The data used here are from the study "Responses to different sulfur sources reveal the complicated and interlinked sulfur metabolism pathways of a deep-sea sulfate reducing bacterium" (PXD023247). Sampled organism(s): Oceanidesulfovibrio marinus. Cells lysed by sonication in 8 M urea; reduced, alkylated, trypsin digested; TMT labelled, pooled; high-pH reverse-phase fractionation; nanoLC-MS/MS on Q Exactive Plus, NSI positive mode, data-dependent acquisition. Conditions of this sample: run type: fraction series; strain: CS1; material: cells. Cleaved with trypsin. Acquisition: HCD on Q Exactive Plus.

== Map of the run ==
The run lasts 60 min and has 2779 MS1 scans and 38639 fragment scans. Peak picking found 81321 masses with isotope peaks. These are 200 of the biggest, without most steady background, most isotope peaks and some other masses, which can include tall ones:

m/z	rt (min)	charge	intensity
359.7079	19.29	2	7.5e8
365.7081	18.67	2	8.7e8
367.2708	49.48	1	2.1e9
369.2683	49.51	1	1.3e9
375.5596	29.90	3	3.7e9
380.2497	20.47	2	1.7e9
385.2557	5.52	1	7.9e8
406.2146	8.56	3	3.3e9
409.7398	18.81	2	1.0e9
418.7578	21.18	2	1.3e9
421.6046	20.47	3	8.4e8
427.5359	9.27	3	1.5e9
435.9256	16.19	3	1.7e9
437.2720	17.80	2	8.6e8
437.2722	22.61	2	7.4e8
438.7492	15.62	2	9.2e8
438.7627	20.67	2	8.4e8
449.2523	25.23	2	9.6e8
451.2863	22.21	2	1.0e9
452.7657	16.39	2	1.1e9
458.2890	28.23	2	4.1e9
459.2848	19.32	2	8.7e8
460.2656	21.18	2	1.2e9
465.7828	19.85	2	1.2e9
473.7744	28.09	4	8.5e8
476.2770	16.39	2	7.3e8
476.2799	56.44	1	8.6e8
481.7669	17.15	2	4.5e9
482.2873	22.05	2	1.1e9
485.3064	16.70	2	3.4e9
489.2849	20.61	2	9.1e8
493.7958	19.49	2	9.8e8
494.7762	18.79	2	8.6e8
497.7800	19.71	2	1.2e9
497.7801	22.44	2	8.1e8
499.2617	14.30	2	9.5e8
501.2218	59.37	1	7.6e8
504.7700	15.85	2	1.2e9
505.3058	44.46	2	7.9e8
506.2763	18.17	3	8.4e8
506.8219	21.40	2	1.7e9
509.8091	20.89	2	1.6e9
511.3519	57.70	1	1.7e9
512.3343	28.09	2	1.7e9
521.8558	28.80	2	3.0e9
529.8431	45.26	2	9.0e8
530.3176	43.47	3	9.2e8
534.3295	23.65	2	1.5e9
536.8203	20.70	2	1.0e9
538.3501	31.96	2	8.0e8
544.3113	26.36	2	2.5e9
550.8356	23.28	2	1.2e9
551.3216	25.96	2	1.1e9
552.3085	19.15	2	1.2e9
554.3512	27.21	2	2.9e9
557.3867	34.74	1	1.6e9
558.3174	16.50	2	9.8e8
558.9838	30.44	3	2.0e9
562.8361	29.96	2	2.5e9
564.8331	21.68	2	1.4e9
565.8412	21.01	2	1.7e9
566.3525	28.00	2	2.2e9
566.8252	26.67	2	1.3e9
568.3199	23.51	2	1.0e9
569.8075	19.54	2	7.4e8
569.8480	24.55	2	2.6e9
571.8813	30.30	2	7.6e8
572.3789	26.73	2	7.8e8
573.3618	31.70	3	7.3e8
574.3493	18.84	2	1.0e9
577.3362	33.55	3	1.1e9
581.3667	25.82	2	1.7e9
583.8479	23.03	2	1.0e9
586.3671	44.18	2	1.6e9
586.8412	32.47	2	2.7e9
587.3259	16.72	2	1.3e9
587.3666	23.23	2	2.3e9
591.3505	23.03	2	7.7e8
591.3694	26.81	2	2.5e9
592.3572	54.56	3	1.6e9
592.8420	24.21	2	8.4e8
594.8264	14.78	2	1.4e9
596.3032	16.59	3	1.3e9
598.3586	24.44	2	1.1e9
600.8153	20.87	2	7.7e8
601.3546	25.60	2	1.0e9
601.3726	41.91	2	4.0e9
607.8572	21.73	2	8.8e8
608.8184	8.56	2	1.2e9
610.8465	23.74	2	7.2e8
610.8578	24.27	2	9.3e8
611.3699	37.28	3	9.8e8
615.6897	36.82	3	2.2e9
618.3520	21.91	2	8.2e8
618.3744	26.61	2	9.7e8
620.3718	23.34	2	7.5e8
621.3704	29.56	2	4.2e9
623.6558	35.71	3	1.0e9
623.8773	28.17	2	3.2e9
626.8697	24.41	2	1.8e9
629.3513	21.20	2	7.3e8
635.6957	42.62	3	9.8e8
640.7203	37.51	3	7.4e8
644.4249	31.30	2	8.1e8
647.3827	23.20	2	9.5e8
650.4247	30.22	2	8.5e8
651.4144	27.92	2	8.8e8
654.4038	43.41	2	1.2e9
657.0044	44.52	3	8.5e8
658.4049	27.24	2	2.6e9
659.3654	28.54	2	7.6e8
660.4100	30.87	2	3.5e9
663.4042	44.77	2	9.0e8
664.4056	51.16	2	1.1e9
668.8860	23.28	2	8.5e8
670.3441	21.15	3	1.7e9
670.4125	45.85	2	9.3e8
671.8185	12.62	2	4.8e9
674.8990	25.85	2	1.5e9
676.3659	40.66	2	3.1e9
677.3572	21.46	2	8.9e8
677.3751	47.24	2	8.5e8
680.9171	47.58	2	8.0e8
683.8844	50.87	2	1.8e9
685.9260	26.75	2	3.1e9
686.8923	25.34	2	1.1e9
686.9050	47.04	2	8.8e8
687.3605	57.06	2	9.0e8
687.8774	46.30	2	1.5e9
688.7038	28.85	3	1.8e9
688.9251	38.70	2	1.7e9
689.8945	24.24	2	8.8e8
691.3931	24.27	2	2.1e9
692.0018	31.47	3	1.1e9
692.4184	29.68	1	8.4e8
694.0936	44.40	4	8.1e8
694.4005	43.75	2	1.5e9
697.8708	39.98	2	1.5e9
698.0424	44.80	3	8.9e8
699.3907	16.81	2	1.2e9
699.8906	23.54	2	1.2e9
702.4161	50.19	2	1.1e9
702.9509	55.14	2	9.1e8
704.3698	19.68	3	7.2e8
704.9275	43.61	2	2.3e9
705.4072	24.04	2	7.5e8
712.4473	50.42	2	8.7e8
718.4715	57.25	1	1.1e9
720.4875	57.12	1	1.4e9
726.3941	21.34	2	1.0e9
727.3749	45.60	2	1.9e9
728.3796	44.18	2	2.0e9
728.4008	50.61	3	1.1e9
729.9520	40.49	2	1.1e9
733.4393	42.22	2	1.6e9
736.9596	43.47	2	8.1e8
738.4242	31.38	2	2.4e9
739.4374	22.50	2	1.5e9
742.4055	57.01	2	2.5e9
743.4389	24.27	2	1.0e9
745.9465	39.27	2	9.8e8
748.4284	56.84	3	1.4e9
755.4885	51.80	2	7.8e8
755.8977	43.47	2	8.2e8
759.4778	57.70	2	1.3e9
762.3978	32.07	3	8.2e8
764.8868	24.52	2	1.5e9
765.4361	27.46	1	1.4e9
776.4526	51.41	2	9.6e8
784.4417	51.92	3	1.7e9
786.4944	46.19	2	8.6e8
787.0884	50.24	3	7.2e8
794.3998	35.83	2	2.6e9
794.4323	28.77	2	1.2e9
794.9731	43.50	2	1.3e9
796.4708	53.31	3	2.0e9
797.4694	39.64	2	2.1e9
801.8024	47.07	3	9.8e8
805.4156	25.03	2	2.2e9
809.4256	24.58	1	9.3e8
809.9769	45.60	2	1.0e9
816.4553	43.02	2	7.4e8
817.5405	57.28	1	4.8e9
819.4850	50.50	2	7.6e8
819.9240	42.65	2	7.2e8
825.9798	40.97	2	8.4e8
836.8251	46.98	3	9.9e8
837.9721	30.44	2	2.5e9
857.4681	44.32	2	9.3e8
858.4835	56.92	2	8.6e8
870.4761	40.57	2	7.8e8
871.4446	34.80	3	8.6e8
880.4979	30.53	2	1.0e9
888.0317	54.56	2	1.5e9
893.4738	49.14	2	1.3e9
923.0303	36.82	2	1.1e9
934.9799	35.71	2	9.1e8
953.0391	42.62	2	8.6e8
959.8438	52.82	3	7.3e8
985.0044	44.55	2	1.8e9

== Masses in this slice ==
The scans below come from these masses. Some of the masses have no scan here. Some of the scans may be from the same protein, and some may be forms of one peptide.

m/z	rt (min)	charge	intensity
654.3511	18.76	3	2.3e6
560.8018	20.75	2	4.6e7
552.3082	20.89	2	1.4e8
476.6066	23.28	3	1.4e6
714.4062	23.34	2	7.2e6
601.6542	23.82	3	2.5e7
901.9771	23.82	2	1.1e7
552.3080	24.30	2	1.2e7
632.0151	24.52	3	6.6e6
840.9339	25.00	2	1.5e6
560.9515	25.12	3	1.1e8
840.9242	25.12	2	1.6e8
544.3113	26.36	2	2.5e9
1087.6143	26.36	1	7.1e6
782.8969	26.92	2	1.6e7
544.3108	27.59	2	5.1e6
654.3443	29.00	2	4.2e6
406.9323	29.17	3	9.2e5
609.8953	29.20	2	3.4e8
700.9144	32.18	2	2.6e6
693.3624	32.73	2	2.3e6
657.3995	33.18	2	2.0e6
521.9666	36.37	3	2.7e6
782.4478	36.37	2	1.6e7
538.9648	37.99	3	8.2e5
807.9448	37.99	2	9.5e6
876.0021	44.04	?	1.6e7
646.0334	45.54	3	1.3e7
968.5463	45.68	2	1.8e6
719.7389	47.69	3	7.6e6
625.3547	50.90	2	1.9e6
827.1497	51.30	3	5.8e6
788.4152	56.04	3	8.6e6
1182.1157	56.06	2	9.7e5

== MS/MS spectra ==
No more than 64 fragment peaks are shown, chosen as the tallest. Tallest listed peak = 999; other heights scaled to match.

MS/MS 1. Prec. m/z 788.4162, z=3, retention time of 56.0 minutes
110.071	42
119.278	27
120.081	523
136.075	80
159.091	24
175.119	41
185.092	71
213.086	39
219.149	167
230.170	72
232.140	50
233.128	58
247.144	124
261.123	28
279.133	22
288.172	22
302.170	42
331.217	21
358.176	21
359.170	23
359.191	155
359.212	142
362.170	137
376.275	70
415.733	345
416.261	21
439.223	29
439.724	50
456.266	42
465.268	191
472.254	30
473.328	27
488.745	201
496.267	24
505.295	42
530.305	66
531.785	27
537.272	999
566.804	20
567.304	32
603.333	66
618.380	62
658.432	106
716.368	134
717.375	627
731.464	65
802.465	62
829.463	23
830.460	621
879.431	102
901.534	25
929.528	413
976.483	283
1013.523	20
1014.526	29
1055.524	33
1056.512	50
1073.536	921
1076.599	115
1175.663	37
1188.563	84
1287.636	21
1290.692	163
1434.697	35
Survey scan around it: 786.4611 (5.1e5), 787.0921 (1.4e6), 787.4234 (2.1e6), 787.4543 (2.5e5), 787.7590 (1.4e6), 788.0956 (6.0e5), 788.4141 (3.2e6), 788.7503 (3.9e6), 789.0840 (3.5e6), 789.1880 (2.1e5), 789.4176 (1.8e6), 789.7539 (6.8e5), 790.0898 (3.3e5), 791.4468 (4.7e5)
Proposed peptide: (tmt)-EPFNLVFVDPPYGENLAGR 99%
Source protein: 16S rRNA (Guanine(966)-N(2))-methyltransferase RsmD (rsmD, A0ABX6NAC2)
Assigned peaks: F immonium at 120.08; Y immonium at 136.08; y1 at 175.12; int DP-28 at 185.09; int DP at 213.09; int VF-28 at 219.15; intact tag at 230.17; y2 at 232.14; int PY-28 at 233.13; int VF at 247.14; int PY at 261.12; a1 at 331.22; int PPY at 358.18; int PFN at 359.17; b1 at 359.21; int FVD at 362.17; y4 at 416.26; b2 at 456.27; int PFNL at 472.25; y9^2 at 488.75; y5 at 530.31; y10^2 at 537.27; b3 at 603.33; y7 at 716.37; b4 at 717.38; a5 at 802.47; b5 at 830.46; y8 at 879.43; a6 at 901.53; b6 at 929.53; y9 at 976.48; y10-18 at 1055.52; y10-17 at 1056.51; y10 at 1073.54; b7 at 1076.60; b8 at 1175.66; y11 at 1188.56; y12 at 1287.64; b9 at 1290.69; y13 at 1434.70

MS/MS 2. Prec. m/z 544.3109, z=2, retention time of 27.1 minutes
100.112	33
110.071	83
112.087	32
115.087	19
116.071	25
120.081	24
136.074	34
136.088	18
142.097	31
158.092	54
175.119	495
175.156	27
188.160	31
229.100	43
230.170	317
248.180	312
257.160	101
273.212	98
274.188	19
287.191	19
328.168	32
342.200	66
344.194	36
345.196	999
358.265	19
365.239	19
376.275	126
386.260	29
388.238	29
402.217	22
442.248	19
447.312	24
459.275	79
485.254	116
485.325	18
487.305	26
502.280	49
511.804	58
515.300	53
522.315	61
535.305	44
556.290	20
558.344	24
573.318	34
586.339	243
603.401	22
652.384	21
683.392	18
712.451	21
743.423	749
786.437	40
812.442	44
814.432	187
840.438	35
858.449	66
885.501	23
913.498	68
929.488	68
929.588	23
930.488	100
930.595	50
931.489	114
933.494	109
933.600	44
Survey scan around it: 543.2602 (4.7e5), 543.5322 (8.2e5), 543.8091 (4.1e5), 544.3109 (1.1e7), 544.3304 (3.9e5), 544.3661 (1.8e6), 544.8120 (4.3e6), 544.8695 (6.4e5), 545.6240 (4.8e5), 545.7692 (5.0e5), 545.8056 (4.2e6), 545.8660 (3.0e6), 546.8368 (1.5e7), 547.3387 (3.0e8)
Proposed peptide: (tmt)-N(deam)GIAPMVR 99%
Source protein: Sulfite reductase (tusE, A0A6P1ZFL0)
Assigned peaks: R-17 immonium at 112.09; y1-17 at 158.09; y1 at 175.12; int PM at 229.10; intact tag at 230.17; y2-17 at 257.16; y2 at 274.19; int PMV at 328.17; b1 at 345.20; b2 at 402.22; y4-17 at 485.25; a3 at 487.31; y4 at 502.28; b3 at 515.30; p-18^2 at 535.31; y5-17 at 556.29; a4 at 558.34; y5 at 573.32; b4 at 586.34; b5 at 683.39; y7 at 743.42; a6 at 786.44; b6 at 814.43; a7 at 885.50; b7 at 913.50

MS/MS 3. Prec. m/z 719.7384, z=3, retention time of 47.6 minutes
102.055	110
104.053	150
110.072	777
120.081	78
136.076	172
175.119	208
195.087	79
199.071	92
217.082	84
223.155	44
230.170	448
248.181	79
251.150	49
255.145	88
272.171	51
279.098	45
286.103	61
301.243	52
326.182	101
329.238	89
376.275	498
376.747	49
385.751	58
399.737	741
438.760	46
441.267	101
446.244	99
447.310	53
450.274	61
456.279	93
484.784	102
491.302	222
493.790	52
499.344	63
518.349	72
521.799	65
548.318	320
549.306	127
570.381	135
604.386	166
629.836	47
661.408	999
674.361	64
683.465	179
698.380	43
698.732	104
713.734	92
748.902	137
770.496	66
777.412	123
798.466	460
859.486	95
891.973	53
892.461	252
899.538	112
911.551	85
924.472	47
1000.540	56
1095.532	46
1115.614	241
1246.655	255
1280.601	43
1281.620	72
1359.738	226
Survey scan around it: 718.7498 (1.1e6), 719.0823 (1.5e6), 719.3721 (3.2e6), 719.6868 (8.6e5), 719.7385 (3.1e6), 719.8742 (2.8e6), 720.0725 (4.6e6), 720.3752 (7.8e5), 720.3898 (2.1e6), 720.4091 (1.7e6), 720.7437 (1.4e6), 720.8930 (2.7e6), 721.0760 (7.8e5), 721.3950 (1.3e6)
Proposed peptide: (tmt)-VGLALSESEMLHGLDK(tmt) 99%
Source protein: HAMP domain-containing protein (E8L03_19785, A0ABX6NLB8)
Assigned peaks: E immonium at 102.06; M immonium at 104.05; H immonium at 110.07; int HG at 195.09; int SE-18 at 199.07; int SE at 217.08; int LH-28 at 223.16; intact tag at 230.17; int LH at 251.15; a1 at 301.24; b1 at 329.24; y1 at 376.28; y5^2 at 399.74; y6^2 at 456.28; y2 at 491.30; b3 at 499.34; y7^2 at 521.80; b4 at 570.38; y3 at 604.39; y9^2 at 629.84; y4 at 661.41; b5 at 683.47; p-18^3 at 713.73; b12^2 at 748.90; b6 at 770.50; b13^2 at 777.41; y5 at 798.47; b7 at 899.54; y6 at 911.55; b9 at 1115.61; b10 at 1246.66; b11 at 1359.74

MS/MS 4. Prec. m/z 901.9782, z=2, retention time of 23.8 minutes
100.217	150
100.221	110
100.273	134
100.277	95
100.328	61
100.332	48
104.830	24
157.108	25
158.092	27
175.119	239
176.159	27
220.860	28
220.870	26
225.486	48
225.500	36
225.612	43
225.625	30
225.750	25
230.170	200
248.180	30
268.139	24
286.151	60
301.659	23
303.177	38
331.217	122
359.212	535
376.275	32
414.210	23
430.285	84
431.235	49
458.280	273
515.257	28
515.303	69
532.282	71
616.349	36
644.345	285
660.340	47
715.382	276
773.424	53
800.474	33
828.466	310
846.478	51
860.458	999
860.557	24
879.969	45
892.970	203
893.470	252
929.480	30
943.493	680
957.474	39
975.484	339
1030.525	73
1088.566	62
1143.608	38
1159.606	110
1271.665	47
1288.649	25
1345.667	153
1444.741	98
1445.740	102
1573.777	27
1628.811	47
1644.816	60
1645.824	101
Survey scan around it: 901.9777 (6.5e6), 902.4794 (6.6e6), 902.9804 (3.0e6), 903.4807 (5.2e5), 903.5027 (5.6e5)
Proposed peptide: (tmt)-EVGEAIN(deam)SIQTGAQR 99%
Source protein: HAMP domain-containing protein (E8L03_19785, A0ABX6NLB8)
Assigned peaks: y1-18 at 157.11; y1-17 at 158.09; y1 at 175.12; intact tag at 230.17; y2-17 at 286.15; y2 at 303.18; a1 at 331.22; b1 at 359.21; y4-17 at 414.21; a2 at 430.29; y4 at 431.24; b2 at 458.28; y5-17 at 515.26; b3 at 515.30; y5 at 532.28; a4 at 616.35; b4 at 644.35; y6 at 660.34; b5 at 715.38; y7 at 773.42; a6 at 800.47; b6 at 828.47; y8 at 860.46; p-18^2 at 892.97; p-18^2+i at 893.47; b7 at 943.49; y9-18 at 957.47; y9 at 975.48; b8 at 1030.53; y10 at 1088.57; b9 at 1143.61; y11 at 1159.61; b10 at 1271.67; y12 at 1288.65; y13 at 1345.67; y14 at 1444.74; y14+i at 1445.74

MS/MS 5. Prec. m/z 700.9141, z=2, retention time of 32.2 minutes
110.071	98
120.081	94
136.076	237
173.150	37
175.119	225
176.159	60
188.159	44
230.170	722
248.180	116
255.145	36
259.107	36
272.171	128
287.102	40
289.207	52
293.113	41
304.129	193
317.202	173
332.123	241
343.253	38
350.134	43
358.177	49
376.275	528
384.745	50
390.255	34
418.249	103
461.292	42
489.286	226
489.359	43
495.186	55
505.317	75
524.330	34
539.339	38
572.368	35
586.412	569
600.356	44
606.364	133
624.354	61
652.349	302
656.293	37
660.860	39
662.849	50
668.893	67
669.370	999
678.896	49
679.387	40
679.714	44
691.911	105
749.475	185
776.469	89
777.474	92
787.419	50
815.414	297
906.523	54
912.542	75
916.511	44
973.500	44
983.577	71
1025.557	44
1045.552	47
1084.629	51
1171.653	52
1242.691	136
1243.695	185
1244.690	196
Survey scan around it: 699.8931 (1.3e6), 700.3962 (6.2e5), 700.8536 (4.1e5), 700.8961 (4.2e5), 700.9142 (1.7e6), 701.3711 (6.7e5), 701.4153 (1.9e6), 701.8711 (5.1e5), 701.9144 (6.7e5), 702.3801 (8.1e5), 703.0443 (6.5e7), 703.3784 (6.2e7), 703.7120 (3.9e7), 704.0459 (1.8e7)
Proposed peptide: (tmt)-STAYYPLK(tmt) 99%
Source protein: HAMP domain-containing protein (E8L03_19785, A0ABX6NLB8)
Assigned peaks: Y immonium at 136.08; intact tag at 230.17; a1 at 289.21; b1 at 317.20; y1 at 376.28; a2 at 390.26; b2 at 418.25; a3 at 461.29; b3 at 489.29; y2 at 489.36; y3 at 586.41; a4 at 624.35; b4 at 652.35; p-18^2 at 691.91; y4 at 749.48; a5 at 787.42; b5 at 815.41; y5 at 912.54; y6 at 983.58; b7 at 1025.56; y7 at 1084.63

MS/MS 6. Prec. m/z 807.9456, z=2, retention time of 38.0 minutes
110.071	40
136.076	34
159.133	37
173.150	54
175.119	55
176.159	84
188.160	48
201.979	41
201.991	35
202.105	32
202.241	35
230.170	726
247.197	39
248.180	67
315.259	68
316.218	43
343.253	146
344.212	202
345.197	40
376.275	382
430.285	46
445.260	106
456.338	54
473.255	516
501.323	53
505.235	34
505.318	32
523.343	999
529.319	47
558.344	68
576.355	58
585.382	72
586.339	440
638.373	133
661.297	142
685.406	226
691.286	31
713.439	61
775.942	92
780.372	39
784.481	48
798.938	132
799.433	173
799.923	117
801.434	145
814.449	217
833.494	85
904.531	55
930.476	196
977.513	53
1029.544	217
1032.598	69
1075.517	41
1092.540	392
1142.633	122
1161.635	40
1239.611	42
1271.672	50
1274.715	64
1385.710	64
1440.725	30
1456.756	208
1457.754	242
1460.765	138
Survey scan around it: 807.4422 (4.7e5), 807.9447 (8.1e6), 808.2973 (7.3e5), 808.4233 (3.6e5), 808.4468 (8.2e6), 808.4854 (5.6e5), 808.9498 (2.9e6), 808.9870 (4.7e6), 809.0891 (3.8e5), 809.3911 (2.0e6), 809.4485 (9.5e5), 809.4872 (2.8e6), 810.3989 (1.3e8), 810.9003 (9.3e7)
Proposed peptide: (tmt)-NEIVEYDFK(tmt) 99%
Source protein: HAMP domain-containing protein (E8L03_19785, A0ABX6NLB8)
Assigned peaks: Y immonium at 136.08; intact tag at 230.17; a1 at 316.22; b1 at 344.21; y1 at 376.28; a2 at 445.26; b2 at 473.26; y2 at 523.34; a3 at 558.34; b3 at 586.34; y3 at 638.37; b4 at 685.41; p-18^2 at 798.94; p-17^2 at 799.43; y4 at 801.43; b5 at 814.45; y5 at 930.48; b6 at 977.51; y6 at 1029.54; b7-17 at 1075.52; b7 at 1092.54; y7 at 1142.63; b8 at 1239.61; y8 at 1271.67

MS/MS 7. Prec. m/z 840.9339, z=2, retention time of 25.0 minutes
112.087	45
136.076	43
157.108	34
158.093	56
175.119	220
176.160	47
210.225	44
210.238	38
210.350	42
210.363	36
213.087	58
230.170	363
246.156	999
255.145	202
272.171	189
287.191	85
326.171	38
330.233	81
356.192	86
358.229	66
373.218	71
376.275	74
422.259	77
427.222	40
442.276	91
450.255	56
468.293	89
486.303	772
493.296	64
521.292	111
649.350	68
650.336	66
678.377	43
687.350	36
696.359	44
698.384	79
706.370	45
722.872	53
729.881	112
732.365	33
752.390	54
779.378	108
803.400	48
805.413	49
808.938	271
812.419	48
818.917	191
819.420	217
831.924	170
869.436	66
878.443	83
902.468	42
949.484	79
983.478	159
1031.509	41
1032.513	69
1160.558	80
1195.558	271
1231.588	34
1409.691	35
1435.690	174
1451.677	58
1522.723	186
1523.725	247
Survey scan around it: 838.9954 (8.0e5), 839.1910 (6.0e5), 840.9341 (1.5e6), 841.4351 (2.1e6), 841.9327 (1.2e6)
Proposed peptide: (tmt)-GYAEEVASGNLDAR 90%
Source protein: HAMP domain-containing protein (E8L03_19785, A0ABX6NLB8)
Assigned peaks: R-17 immonium at 112.09; Y immonium at 136.08; y1-18 at 157.11; y1-17 at 158.09; y1 at 175.12; intact tag at 230.17; y2 at 246.16; b1 at 287.19; a2 at 422.26; b2 at 450.26; a3 at 493.30; b3 at 521.29; b4 at 650.34; y7 at 732.37; b5 at 779.38; y8 at 803.40; p-18^2 at 831.92; b6 at 878.44; y9 at 902.47; b7 at 949.48; y10 at 1031.51; y11 at 1160.56; y12 at 1231.59; b12 at 1435.69

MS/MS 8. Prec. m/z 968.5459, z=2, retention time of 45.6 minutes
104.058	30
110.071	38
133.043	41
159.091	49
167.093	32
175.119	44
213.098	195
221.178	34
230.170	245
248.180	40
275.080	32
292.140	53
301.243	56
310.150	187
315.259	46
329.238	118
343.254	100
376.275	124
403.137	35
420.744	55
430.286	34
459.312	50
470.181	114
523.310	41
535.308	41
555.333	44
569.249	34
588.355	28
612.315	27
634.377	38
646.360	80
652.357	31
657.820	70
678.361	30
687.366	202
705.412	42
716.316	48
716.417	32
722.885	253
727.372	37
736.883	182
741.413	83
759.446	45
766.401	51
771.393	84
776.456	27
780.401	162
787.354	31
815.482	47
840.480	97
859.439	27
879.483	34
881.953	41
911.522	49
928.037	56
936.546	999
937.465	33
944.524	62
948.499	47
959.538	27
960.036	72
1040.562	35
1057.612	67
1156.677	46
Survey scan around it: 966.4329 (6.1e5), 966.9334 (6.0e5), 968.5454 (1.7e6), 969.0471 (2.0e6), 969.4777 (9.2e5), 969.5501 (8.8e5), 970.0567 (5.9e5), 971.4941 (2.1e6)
Proposed peptide: (tmt)-LSSELNAIVQEM(ox)K(tmt) 99%
Source protein: HAMP domain-containing protein (E8L03_19785, A0ABX6NLB8)
Assigned peaks: intact tag at 230.17; a1 at 315.26; b1 at 343.25; y1 at 376.28; b2 at 430.29; y2-64 at 459.31; y2 at 523.31; y3-64 at 588.36; b4 at 646.36; y3 at 652.36; y4-64 at 716.42; b5 at 759.45; y5-64 at 815.48; y5 at 879.48; p-64^2 at 936.55; b7 at 944.52; p-18^2 at 959.54; p-17^2 at 960.04; b8 at 1057.61; b9 at 1156.68

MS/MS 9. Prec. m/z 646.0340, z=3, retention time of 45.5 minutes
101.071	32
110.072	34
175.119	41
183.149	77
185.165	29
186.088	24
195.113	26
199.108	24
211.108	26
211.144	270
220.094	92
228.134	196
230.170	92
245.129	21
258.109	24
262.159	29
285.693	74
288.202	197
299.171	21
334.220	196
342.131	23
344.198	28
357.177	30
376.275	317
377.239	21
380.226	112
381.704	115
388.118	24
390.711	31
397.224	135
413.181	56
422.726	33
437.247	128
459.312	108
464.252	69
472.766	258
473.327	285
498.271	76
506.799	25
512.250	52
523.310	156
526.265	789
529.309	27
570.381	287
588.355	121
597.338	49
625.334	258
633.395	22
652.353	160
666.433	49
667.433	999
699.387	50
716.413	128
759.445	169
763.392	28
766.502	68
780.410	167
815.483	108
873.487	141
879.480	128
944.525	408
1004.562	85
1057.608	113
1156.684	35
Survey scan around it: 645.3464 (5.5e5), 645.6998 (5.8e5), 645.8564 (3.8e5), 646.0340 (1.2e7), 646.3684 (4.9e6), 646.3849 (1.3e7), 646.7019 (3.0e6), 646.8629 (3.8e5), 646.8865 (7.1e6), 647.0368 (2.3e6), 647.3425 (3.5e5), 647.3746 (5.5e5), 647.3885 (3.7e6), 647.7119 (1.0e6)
The same neutral mass as scan 8, at another charge and at about the same time. Recurring here: scan 8's b5, b7, b8, b9, y1, y2, y3 and y5.
Proposed peptide: (tmt)-LSSELNAIVQEM(ox)K(tmt) 99%
Source protein: HAMP domain-containing protein (E8L03_19785, A0ABX6NLB8)
Assigned peaks: Q immonium at 101.07; intact tag at 230.17; y2^2 at 262.16; int LNA at 299.17; int ELN at 357.18; y1 at 376.28; y4-18^2 at 381.70; y4^2 at 390.71; y2-64 at 459.31; y2 at 523.31; y3-64 at 588.36; y3 at 652.35; y4-64 at 716.41; b5 at 759.45; y4-17 at 763.39; y4 at 780.41; y5-64 at 815.48; b6 at 873.49; y5 at 879.48; b7 at 944.53; b8 at 1057.61; b9 at 1156.68

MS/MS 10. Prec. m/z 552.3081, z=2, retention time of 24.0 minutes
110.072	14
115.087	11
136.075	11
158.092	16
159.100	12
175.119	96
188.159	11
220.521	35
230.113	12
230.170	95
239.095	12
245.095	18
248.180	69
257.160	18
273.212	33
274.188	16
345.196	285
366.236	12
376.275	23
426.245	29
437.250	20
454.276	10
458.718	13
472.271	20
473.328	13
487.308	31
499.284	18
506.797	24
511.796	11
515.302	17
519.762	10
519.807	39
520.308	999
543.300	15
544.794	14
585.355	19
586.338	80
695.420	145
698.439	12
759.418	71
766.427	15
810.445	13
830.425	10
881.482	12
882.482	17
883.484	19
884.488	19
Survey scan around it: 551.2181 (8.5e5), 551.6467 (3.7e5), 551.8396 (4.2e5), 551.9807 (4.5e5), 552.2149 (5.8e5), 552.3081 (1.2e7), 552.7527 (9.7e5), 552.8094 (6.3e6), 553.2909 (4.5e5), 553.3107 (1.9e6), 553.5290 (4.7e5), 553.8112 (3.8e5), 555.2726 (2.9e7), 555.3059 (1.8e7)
Relative to scan 2, the neutral mass is about 15.99 Da heavier. The peaks in common include that scan's b1, b3, b4, y1 and y2. Moved by the same mass: scan 2's b6 to 830.43, y7 to 759.42.
Proposed peptide: (tmt)-N(deam)GIAPM(ox)VR 98%
Source protein: Sulfite reductase (tusE, A0A6P1ZFL0)
Assigned peaks: y1-17 at 158.09; y1 at 175.12; intact tag at 230.17; y2-17 at 257.16; y2 at 274.19; b1 at 345.20; y4-64 at 454.28; a3 at 487.31; b3 at 515.30; p-64^2 at 520.31; p-18^2 at 543.30; b4 at 586.34; y7-64 at 695.42; y7 at 759.42; b6-64 at 766.43; b6 at 830.43

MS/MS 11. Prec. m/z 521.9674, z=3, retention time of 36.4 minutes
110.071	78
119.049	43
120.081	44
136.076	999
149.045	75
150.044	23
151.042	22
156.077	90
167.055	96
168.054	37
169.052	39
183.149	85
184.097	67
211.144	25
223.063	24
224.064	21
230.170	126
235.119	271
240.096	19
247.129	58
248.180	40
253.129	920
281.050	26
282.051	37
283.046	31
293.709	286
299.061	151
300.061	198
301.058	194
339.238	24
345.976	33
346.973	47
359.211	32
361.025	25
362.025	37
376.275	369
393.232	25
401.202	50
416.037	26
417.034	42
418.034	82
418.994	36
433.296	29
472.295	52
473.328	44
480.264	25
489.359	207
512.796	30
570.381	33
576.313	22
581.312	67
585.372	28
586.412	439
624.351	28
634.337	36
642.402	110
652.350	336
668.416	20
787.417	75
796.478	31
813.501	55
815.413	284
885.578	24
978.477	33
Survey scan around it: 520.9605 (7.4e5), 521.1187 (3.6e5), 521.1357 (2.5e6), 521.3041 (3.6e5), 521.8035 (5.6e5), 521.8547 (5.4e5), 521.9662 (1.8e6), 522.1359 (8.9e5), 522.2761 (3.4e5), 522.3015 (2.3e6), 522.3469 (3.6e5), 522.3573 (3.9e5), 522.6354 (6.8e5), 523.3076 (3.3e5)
Compared with scan 5, the neutral mass is about 163.07 Da heavier. Shared peaks include scan 5's y1, y2 and y3. Moved by the same mass: scan 5's b1 to 480.26 (b2 here), b2 to 581.31 (b3 here), b3 to 652.35 (b4 here), b4 to 815.41 (b5 here), b5 to 978.48 (b6 here).
Proposed peptide: (tmt)-YSTAYYPLK(tmt) 99%
Source protein: HAMP domain-containing protein (E8L03_19785, A0ABX6NLB8)
Assigned peaks: Y immonium at 136.08; int PL-28 at 183.15; int PL at 211.14; intact tag at 230.17; y3^2 at 293.71; y1 at 376.28; b1 at 393.23; b2 at 480.26; y2 at 489.36; b3 at 581.31; y3 at 586.41; a4 at 624.35; b4-18 at 634.34; b4 at 652.35; a5 at 787.42; b5 at 815.41; b6 at 978.48

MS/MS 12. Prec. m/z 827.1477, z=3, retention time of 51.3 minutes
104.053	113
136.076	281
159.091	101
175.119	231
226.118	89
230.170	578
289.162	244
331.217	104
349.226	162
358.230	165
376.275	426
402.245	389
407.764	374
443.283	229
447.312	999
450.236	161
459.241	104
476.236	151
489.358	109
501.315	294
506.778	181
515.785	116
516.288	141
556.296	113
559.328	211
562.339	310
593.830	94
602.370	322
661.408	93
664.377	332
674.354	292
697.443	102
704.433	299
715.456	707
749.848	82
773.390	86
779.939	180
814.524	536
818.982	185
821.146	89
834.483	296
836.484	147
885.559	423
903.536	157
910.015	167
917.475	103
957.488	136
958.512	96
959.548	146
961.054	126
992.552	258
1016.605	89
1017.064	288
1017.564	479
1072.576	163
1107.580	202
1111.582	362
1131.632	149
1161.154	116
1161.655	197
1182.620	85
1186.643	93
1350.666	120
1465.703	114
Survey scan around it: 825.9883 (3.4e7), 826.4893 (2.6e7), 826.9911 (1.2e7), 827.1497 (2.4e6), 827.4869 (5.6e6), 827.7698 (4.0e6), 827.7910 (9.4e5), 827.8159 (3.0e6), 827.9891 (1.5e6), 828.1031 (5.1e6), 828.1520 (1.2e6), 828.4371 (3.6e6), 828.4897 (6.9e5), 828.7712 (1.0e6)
Proposed peptide: (tmt)-TLDDLGLDK(tmt)ELFVN(deam)AK(tmt) 99%
Source protein: HAMP domain-containing protein (E8L03_19785, A0ABX6NLB8)
Assigned peaks: intact tag at 230.17; b1 at 331.22; y1 at 376.28; y2 at 447.31; b3 at 559.33; y3 at 562.34; y4 at 661.41; b4 at 674.35; y8^2 at 704.43; b10^2 at 779.94; p-18^3 at 821.15; b11^2 at 836.48; y12^2 at 903.54; b12^2 at 910.02; b13^2 at 959.55; y13^2 at 961.05; b14^2 at 1017.06; b14^2+i at 1017.56; b8 at 1072.58

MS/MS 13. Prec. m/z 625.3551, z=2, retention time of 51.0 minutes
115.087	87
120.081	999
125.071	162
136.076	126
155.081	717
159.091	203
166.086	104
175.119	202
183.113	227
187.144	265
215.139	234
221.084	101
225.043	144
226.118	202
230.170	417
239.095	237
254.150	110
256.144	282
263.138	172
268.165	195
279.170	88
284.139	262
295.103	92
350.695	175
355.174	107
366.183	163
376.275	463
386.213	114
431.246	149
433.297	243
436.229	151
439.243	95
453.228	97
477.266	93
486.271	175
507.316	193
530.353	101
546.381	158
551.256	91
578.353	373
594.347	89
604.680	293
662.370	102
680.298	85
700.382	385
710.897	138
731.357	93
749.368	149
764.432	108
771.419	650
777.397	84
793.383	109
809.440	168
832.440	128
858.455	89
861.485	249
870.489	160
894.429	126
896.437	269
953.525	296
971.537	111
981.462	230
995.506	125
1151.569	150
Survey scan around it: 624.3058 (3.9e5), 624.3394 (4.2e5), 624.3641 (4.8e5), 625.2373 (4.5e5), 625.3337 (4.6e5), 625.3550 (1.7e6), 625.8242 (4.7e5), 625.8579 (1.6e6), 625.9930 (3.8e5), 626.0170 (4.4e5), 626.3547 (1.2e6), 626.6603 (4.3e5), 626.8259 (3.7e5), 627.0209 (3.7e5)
Proposed peptide: (tmt)-DLAGGGAVTIF 99%
Source protein: HAMP domain-containing protein (E8L03_19785, A0ABX6NLB8)
Assigned peaks: F immonium at 120.08; y1 at 166.09; intact tag at 230.17; y2 at 279.17; b6 at 700.38; b7 at 771.42; b8 at 870.49; b9-18 at 953.53; b9 at 971.54

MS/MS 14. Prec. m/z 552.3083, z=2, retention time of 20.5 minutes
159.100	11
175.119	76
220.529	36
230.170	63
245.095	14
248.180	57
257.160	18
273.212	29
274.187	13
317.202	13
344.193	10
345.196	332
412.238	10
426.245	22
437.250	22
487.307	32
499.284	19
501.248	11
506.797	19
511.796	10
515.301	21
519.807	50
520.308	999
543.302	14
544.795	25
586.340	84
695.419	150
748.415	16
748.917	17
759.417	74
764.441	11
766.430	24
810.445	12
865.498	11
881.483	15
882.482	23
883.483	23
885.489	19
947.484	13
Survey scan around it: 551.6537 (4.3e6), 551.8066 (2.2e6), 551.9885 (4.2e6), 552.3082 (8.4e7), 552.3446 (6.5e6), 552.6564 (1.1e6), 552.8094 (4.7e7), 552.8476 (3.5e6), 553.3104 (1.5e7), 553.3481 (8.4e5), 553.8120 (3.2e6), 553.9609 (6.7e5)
Same precursor as scan 10, but 4 min earlier. Shared peaks include scan 10's b1, b3, b4, y1, y2 and y7.
Proposed peptide: (tmt)-N(deam)GIAPM(ox)VR 98%
Source protein: Sulfite reductase (tusE, A0A6P1ZFL0)
Assigned peaks: y1 at 175.12; intact tag at 230.17; y2-17 at 257.16; y2 at 274.19; a1 at 317.20; b1 at 345.20; a3 at 487.31; y4-17 at 501.25; b3 at 515.30; p-64^2 at 520.31; p-18^2 at 543.30; b4 at 586.34; y7-64 at 695.42; y7 at 759.42; b6-64 at 766.43; b7-64 at 865.50

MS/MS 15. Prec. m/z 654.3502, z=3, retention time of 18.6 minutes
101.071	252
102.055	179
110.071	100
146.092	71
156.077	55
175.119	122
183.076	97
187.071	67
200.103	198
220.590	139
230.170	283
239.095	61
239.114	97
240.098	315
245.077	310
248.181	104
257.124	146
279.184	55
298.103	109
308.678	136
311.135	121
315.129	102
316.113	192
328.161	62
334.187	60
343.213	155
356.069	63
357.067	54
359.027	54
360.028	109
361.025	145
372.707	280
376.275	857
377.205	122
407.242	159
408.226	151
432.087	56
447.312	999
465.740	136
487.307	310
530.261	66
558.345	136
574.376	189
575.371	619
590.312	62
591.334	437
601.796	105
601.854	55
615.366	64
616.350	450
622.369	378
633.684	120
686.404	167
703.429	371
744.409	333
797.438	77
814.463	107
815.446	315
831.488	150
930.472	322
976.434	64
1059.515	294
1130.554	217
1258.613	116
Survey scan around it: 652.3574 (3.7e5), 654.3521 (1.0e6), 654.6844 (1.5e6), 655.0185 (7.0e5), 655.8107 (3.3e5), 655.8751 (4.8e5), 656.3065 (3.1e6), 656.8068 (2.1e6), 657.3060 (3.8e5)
Proposed peptide: (tmt)-GSLQ(deam)QADEAQQQAK(tmt) 95%
Source protein: HAMP domain-containing protein (E8L03_19785, A0ABX6NLB8)
Assigned peaks: Q immonium at 101.07; E immonium at 102.06; int AD at 187.07; int QA at 200.10; intact tag at 230.17; int DE at 245.08; int QQ at 257.12; int ADE-18 at 298.10; int QAD at 315.13; int ADE at 316.11; int AQQ at 328.16; y1 at 376.28; y2 at 447.31; b3 at 487.31; y3-17 at 558.35; y3 at 575.37; b4 at 616.35; y4-17 at 686.40; y4 at 703.43; b5 at 744.41; b6-18 at 797.44; y5-17 at 814.46; b6 at 815.45; y5 at 831.49; b7 at 930.47; b8 at 1059.52; b9 at 1130.55; b10 at 1258.61

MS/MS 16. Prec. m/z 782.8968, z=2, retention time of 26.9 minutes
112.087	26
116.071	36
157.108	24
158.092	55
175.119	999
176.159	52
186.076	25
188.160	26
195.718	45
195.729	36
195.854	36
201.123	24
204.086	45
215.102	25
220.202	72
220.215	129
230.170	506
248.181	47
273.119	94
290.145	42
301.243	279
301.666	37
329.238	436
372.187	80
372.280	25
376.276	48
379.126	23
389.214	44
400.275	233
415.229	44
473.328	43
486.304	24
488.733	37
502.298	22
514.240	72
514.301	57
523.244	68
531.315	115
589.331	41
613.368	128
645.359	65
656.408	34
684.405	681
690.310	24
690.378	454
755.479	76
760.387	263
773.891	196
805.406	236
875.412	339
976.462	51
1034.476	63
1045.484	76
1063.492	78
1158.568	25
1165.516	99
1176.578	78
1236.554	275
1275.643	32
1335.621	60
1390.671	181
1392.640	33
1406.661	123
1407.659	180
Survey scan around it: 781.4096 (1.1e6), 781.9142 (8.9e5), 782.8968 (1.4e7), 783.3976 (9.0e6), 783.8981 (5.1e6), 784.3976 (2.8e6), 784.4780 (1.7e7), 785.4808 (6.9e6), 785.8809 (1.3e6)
Proposed peptide: (tmt)-VAMNDDTSIVDR 99%
Source protein: HAMP domain-containing protein (E8L03_19785, A0ABX6NLB8)
Assigned peaks: R-17 immonium at 112.09; y1-18 at 157.11; y1-17 at 158.09; y1 at 175.12; int SI at 201.12; int VD at 215.10; intact tag at 230.17; y2-17 at 273.12; y2 at 290.15; a1 at 301.24; b1 at 329.24; y3-17 at 372.19; a2 at 372.28; y3 at 389.21; b2 at 400.28; y4 at 502.30; b3 at 531.32; y5 at 589.33; b4 at 645.36; y6 at 690.38; b5 at 760.39; p-18^2 at 773.89; y7 at 805.41; b6 at 875.41; b7 at 976.46; y9 at 1034.48; b8-18 at 1045.48; b8 at 1063.49; b9-18 at 1158.57; y10 at 1165.52; b9 at 1176.58; y11 at 1236.55; b10 at 1275.64; b11 at 1390.67

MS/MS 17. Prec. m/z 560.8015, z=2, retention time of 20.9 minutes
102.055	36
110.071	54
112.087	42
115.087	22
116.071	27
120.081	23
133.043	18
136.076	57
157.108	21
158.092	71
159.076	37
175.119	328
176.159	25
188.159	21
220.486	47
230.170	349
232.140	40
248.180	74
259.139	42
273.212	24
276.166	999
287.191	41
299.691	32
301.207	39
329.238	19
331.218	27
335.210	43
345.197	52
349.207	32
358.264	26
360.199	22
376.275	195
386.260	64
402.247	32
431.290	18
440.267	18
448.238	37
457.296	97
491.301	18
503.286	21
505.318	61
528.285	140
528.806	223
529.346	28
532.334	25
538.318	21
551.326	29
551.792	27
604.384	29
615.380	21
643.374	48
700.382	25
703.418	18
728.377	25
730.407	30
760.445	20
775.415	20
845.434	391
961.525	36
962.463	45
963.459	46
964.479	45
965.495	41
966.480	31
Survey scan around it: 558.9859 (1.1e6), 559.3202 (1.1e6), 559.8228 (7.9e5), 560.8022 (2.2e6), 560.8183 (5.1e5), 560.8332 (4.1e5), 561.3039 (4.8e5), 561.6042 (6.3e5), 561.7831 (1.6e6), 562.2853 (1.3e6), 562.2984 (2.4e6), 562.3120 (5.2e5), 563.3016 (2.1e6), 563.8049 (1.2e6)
Proposed peptide: (tmt)-GVAWSDTR 99%
Source protein: 16S rRNA (Guanine(966)-N(2))-methyltransferase RsmD (rsmD, A0ABX6NAC2)
Assigned peaks: R-17 immonium at 112.09; y1-18 at 157.11; y1-17 at 158.09; y1 at 175.12; intact tag at 230.17; y2-17 at 259.14; y2 at 276.17; b1 at 287.19; a2 at 358.26; b2 at 386.26; b3 at 457.30; p-18^2 at 551.79; a4 at 615.38; b4 at 643.37; b5 at 730.41; b6 at 845.43

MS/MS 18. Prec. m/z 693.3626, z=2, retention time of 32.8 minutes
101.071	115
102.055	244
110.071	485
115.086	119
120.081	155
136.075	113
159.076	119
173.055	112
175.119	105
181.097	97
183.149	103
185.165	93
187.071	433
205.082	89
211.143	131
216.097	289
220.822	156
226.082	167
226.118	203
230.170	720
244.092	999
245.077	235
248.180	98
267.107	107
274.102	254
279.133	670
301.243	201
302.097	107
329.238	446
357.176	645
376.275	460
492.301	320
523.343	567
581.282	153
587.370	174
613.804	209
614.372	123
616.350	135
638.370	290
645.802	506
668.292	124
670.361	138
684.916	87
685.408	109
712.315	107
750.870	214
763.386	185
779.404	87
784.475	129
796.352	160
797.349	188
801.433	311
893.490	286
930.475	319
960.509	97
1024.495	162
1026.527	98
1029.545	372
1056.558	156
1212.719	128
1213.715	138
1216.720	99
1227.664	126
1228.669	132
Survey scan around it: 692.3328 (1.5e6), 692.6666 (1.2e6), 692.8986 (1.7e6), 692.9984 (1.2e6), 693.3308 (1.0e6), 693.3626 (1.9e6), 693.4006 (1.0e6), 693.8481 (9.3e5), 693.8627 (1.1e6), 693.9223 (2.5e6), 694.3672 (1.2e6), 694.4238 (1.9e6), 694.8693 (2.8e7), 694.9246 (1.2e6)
Compared with scan 6, this peptide measures about 229.17 Da lighter. Recurring here: that scan's y1, y2, y3, y4, y5 and y6. Shifted by that mass: that scan's b2 to 244.09, b3 to 357.18.
Proposed peptide: NEIVEYDFK(tmt) 99%
Source protein: HAMP domain-containing protein (E8L03_19785, A0ABX6NLB8)
Assigned peaks: E immonium at 102.06; F immonium at 120.08; Y immonium at 136.08; a2 at 216.10; b2-18 at 226.08; intact tag at 230.17; b2 at 244.09; b3 at 357.18; y1 at 376.28; y2 at 523.34; y3 at 638.37; y4 at 801.43; y5 at 930.48; y6 at 1029.55

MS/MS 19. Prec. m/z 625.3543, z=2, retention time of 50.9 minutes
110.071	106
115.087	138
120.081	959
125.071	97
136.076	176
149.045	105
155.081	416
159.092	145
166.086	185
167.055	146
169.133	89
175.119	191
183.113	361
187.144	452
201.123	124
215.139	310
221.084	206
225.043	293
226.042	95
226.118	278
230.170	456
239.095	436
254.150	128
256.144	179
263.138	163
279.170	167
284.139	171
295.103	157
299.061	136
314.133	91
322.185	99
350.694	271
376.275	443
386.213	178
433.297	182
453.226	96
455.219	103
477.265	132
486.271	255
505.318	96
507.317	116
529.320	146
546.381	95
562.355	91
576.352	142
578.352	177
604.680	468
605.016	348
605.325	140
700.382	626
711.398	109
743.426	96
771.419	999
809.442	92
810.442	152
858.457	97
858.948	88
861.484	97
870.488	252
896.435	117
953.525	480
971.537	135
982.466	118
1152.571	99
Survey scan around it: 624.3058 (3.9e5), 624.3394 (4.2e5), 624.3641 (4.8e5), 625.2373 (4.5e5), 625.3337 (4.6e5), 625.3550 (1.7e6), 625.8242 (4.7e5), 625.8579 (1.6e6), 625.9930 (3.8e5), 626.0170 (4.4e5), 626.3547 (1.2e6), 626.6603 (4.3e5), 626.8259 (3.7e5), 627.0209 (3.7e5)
Same precursor as scan 13 and at about the same time. Recurring here: that scan's b6, b7, b8, b9, y1 and y2.
Proposed peptide: (tmt)-DLAGGGAVTIF 99%
Source protein: HAMP domain-containing protein (E8L03_19785, A0ABX6NLB8)
Assigned peaks: F immonium at 120.08; y1 at 166.09; intact tag at 230.17; y2 at 279.17; b3 at 529.32; b6 at 700.38; a7 at 743.43; b7 at 771.42; b8 at 870.49; b9-18 at 953.53; b9 at 971.54

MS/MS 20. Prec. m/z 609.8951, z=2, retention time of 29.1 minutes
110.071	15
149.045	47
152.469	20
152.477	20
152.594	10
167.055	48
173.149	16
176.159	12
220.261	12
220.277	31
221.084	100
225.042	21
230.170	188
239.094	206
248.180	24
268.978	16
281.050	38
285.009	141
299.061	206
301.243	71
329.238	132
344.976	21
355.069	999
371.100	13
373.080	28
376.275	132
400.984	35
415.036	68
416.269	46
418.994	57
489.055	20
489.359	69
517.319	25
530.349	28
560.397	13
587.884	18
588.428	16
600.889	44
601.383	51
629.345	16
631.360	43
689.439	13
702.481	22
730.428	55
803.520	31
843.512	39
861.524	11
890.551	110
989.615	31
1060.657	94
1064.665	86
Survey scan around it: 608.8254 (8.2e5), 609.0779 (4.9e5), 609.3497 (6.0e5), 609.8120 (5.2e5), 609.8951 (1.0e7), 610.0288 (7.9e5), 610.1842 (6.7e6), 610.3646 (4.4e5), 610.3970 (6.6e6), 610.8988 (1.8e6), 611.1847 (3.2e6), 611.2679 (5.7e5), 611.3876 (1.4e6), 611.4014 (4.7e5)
Proposed peptide: (tmt)-VSTNVLK(tmt) 99%
Source protein: HAMP domain-containing protein (E8L03_19785, A0ABX6NLB8)
Assigned peaks: intact tag at 230.17; a1 at 301.24; b1 at 329.24; y1 at 376.28; b2 at 416.27; y2 at 489.36; b3 at 517.32; y3 at 588.43; p-18^2 at 600.89; p-17^2 at 601.38; b4 at 631.36; b5 at 730.43; y5 at 803.52; b6 at 843.51; y6 at 890.55

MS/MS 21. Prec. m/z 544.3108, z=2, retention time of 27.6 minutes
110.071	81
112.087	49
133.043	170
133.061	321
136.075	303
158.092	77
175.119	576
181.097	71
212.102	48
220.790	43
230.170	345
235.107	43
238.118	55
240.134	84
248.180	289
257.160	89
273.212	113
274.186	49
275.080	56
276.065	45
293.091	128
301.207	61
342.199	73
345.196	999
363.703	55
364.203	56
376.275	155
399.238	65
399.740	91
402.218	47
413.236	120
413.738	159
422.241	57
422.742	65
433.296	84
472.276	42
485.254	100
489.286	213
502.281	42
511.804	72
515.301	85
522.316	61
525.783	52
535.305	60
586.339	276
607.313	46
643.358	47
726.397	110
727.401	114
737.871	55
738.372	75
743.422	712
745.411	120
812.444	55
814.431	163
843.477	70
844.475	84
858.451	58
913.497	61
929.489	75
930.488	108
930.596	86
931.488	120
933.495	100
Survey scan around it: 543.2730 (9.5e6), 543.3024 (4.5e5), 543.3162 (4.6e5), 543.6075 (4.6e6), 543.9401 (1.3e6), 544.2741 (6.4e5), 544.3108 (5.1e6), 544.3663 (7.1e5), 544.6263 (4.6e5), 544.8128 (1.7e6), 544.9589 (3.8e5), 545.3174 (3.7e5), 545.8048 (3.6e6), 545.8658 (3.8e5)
The same precursor as scan 2. Shared peaks include that scan's b3, b4, b6, b7, y1, y2, y4 and y7.
Proposed peptide: (tmt)-N(deam)GIAPMVR 99%
Source protein: Sulfite reductase (tusE, A0A6P1ZFL0)
Assigned peaks: R-17 immonium at 112.09; y1-17 at 158.09; y1 at 175.12; intact tag at 230.17; y2-17 at 257.16; y2 at 274.19; b1 at 345.20; y7-17^2 at 363.70; b2 at 402.22; y4-17 at 485.25; y4 at 502.28; b3 at 515.30; p-18^2 at 535.31; b4 at 586.34; y7-17 at 726.40; y7 at 743.42; b6 at 814.43; b7 at 913.50

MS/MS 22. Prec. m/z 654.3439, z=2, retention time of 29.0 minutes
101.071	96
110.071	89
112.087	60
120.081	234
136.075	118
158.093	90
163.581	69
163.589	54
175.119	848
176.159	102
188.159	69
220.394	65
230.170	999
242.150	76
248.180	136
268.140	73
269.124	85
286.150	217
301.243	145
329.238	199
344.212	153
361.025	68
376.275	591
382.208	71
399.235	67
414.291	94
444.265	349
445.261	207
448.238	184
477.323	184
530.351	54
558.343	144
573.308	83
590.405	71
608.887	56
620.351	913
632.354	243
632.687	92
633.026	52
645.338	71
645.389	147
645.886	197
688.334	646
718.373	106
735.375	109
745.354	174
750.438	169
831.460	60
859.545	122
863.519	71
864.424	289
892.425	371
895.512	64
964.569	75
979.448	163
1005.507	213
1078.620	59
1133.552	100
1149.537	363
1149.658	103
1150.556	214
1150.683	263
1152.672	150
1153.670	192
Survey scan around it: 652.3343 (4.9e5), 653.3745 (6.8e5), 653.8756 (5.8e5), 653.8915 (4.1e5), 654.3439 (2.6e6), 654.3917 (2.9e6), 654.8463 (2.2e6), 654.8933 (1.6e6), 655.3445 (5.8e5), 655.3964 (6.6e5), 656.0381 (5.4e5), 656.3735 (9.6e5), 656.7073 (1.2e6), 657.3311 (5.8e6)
Proposed peptide: (tmt)-VDEDGFLQR 99%
Source protein: Sulfite reductase (tusE, A0A6P1ZFL0)
Assigned peaks: Q immonium at 101.07; R-17 immonium at 112.09; F immonium at 120.08; y1-17 at 158.09; y1 at 175.12; intact tag at 230.17; int LQ at 242.15; y2-17 at 286.15; a1 at 301.24; b1 at 329.24; y3-17 at 399.24; b2 at 444.27; b3 at 573.31; y5 at 620.35; p-18^2 at 645.34; b4 at 688.33; y6 at 735.38; b5 at 745.35; y7 at 864.42; b6 at 892.43; y8 at 979.45; b7 at 1005.51

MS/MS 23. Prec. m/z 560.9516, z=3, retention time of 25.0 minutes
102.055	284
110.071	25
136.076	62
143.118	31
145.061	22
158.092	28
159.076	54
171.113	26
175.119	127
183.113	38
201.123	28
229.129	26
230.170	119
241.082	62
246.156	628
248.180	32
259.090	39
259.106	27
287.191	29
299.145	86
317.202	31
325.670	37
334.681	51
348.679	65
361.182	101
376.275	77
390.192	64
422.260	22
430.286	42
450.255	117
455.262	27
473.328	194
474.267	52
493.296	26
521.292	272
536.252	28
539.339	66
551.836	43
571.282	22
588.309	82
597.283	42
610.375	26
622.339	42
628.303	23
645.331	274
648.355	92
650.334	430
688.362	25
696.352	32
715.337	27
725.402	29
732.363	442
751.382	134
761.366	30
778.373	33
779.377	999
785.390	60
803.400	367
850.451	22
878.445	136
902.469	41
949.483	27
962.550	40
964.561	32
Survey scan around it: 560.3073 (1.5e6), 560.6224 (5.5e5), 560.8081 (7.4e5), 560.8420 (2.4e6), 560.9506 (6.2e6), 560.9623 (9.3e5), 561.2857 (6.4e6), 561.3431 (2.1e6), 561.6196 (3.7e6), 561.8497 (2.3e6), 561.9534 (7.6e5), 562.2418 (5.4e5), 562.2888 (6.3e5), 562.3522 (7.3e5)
Same neutral mass as scan 7, in a different charge state and at about the same time. The peaks in common include that scan's b5, b6, b7, y1, y2, y7, y8 and y9.
Proposed peptide: (tmt)-GYAEEVASGNLDAR 99%
Source protein: HAMP domain-containing protein (E8L03_19785, A0ABX6NLB8)
Assigned peaks: E immonium at 102.06; Y immonium at 136.08; int VA-28 at 143.12; int SG at 145.06; y1-17 at 158.09; int AS at 159.08; int VA at 171.11; y1 at 175.12; y2-17 at 229.13; intact tag at 230.17; int EE-18 at 241.08; y2 at 246.16; int EE at 259.09; b1 at 287.19; y3 at 361.18; a2 at 422.26; b2 at 450.26; y4 at 474.27; a3 at 493.30; b3 at 521.29; y5-17 at 571.28; y5 at 588.31; a4 at 622.34; y6-17 at 628.30; y6 at 645.33; b4 at 650.33; y7-17 at 715.34; y7 at 732.36; a5 at 751.38; b5-18 at 761.37; b5 at 779.38; y8-18 at 785.39; y8 at 803.40; a6 at 850.45; b6 at 878.45; y9 at 902.47; b7 at 949.48
Probable second peptide in the scan: (tmt)-DHDVLM(ox)DAYK(tmt), charge 3, m/z 560.96; its peaks: y1 at 376.28; y2 at 539.34; b3 at 597.28; y3 at 610.38; b4 at 696.35; y4 at 725.40

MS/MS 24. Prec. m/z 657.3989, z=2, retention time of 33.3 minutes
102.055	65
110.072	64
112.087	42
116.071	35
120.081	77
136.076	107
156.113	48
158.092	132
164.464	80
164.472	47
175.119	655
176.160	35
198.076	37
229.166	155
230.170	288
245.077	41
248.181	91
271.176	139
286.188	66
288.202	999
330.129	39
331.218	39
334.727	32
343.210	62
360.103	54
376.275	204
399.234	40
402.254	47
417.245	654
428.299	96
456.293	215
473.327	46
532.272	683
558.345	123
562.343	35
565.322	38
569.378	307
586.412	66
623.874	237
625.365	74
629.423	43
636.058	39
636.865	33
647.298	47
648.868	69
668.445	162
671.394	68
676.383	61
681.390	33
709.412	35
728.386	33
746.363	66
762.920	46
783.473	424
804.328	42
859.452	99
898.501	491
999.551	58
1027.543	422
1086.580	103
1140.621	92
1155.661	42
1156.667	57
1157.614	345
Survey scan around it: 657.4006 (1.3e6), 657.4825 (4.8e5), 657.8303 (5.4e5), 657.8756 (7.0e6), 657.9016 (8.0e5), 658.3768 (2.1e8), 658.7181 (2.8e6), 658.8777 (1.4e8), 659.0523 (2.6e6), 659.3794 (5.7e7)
Proposed peptide: (tmt)-TAYYPLK(tmt) 30%
Source protein: HAMP domain-containing protein (E8L03_19785, A0ABX6NLB8), if the peptide is right
Assigned peaks: Y immonium at 136.08; intact tag at 230.17; b1 at 331.22; y1 at 376.28; b2 at 402.25; b3 at 565.32; y3-17 at 569.38; y3 at 586.41; b4 at 728.39

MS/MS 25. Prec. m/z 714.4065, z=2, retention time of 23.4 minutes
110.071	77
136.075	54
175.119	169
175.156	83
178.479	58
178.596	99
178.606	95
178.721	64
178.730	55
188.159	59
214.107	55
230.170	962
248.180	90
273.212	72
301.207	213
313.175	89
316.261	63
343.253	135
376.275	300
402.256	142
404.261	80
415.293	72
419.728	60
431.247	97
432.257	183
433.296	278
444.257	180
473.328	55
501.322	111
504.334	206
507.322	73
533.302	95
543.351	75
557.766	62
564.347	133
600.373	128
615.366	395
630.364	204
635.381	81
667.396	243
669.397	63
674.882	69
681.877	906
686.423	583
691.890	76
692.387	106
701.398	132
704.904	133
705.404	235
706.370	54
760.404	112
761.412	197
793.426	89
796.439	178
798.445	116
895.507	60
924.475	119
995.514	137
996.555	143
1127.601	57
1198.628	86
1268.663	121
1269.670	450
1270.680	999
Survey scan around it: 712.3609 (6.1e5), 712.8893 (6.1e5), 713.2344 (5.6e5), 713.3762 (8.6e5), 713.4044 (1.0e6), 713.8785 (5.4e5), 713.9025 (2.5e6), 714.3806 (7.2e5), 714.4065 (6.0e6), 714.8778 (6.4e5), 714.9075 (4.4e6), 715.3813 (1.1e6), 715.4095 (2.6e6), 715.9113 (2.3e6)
Proposed peptide: (tmt)-MATVEYAGK(tmt) 90% or (tmt)-AMTVEYAGK(tmt) 10%
Source protein: Sulfite reductase (tusE, A0A6P1ZFL0)
Assigned peaks, taking the likeliest candidate: Y immonium at 136.08; intact tag at 230.17; y1 at 376.28; y2 at 433.30; y3 at 504.33; y4 at 667.40; b5 at 761.41; y5 at 796.44; y6 at 895.51; b6 at 924.48; b7 at 995.51; y7 at 996.56

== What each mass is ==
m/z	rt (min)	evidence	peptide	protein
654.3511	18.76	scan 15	(tmt)-GSLQ(deam)QADEAQQQAK(tmt)	HAMP domain-containing protein (A0ABX6NLB8)
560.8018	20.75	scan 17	(tmt)-GVAWSDTR	rsmD
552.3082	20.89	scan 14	(tmt)-N(deam)GIAPM(ox)VR	tusE
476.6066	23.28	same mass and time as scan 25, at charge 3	(tmt)-MATVEYAGK(tmt)	tusE
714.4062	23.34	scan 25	(tmt)-MATVEYAGK(tmt)	tusE
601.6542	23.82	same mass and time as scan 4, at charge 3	(tmt)-EVGEAIN(deam)SIQTGAQR	HAMP domain-containing protein (A0ABX6NLB8)
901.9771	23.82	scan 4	(tmt)-EVGEAIN(deam)SIQTGAQR	HAMP domain-containing protein (A0ABX6NLB8)
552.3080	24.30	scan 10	(tmt)-N(deam)GIAPM(ox)VR	tusE
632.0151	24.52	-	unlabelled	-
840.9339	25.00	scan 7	(tmt)-GYAEEVASGNLDAR	HAMP domain-containing protein (A0ABX6NLB8)
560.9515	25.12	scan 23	(tmt)-GYAEEVASGNLDAR	HAMP domain-containing protein (A0ABX6NLB8)
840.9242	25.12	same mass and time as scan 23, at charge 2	(tmt)-GYAEEVASGNLDAR	HAMP domain-containing protein (A0ABX6NLB8)
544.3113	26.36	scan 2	(tmt)-N(deam)GIAPMVR	tusE
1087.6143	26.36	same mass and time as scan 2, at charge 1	(tmt)-N(deam)GIAPMVR	tusE
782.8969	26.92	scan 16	(tmt)-VAMNDDTSIVDR	HAMP domain-containing protein (A0ABX6NLB8)
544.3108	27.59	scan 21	(tmt)-N(deam)GIAPMVR	tusE
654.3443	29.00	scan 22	(tmt)-VDEDGFLQR	tusE
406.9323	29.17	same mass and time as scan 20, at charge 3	(tmt)-VSTNVLK(tmt)	HAMP domain-containing protein (A0ABX6NLB8)
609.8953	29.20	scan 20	(tmt)-VSTNVLK(tmt)	HAMP domain-containing protein (A0ABX6NLB8)
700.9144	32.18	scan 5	(tmt)-STAYYPLK(tmt)	HAMP domain-containing protein (A0ABX6NLB8)
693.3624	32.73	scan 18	NEIVEYDFK(tmt)	HAMP domain-containing protein (A0ABX6NLB8)
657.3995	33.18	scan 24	(tmt)-TAYYPLK(tmt) (only a guess)	HAMP domain-containing protein (A0ABX6NLB8), if the peptide is right
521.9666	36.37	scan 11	(tmt)-YSTAYYPLK(tmt)	HAMP domain-containing protein (A0ABX6NLB8)
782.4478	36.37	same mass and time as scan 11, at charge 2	(tmt)-YSTAYYPLK(tmt)	HAMP domain-containing protein (A0ABX6NLB8)
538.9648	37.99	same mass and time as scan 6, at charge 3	(tmt)-NEIVEYDFK(tmt)	HAMP domain-containing protein (A0ABX6NLB8)
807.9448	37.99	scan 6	(tmt)-NEIVEYDFK(tmt)	HAMP domain-containing protein (A0ABX6NLB8)
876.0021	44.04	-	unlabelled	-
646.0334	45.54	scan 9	(tmt)-LSSELNAIVQEM(ox)K(tmt)	HAMP domain-containing protein (A0ABX6NLB8)
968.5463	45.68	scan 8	(tmt)-LSSELNAIVQEM(ox)K(tmt)	HAMP domain-containing protein (A0ABX6NLB8)
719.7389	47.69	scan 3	(tmt)-VGLALSESEMLHGLDK(tmt)	HAMP domain-containing protein (A0ABX6NLB8)
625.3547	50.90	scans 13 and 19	(tmt)-DLAGGGAVTIF	HAMP domain-containing protein (A0ABX6NLB8)
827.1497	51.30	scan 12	(tmt)-TLDDLGLDK(tmt)ELFVN(deam)AK(tmt)	HAMP domain-containing protein (A0ABX6NLB8)
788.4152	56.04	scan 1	(tmt)-EPFNLVFVDPPYGENLAGR	rsmD
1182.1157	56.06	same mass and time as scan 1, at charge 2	(tmt)-EPFNLVFVDPPYGENLAGR	rsmD

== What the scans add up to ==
- Scans 1 and 17: 2 peptides of 16S rRNA (Guanine(966)-N(2))-methyltransferase RsmD (rsmD, A0ABX6NAC2). These scans cover residues 40-47 and 116-134 of its 189 residues.
- Scans 2, 10, 14, 21, 22 and 25: 3 peptides of Sulfite reductase (tusE, A0A6P1ZFL0). These scans cover residues 1-9, 13-21 and 60-67 of its 105 residues.
- Scans 3, 4, 5, 6, 7, 8, 9, 11, 12, 13, 15, 16, 18, 19, 20 and 23: 12 peptides of HAMP domain-containing protein (E8L03_19785, A0ABX6NLB8). These scans cover residues 118-129, 132-142, 152-158, 196-204, 261-285, 304-319, 356-369, 394-407, 602-616 and 704-716 of its 717 residues. Scan 24 may belong here too.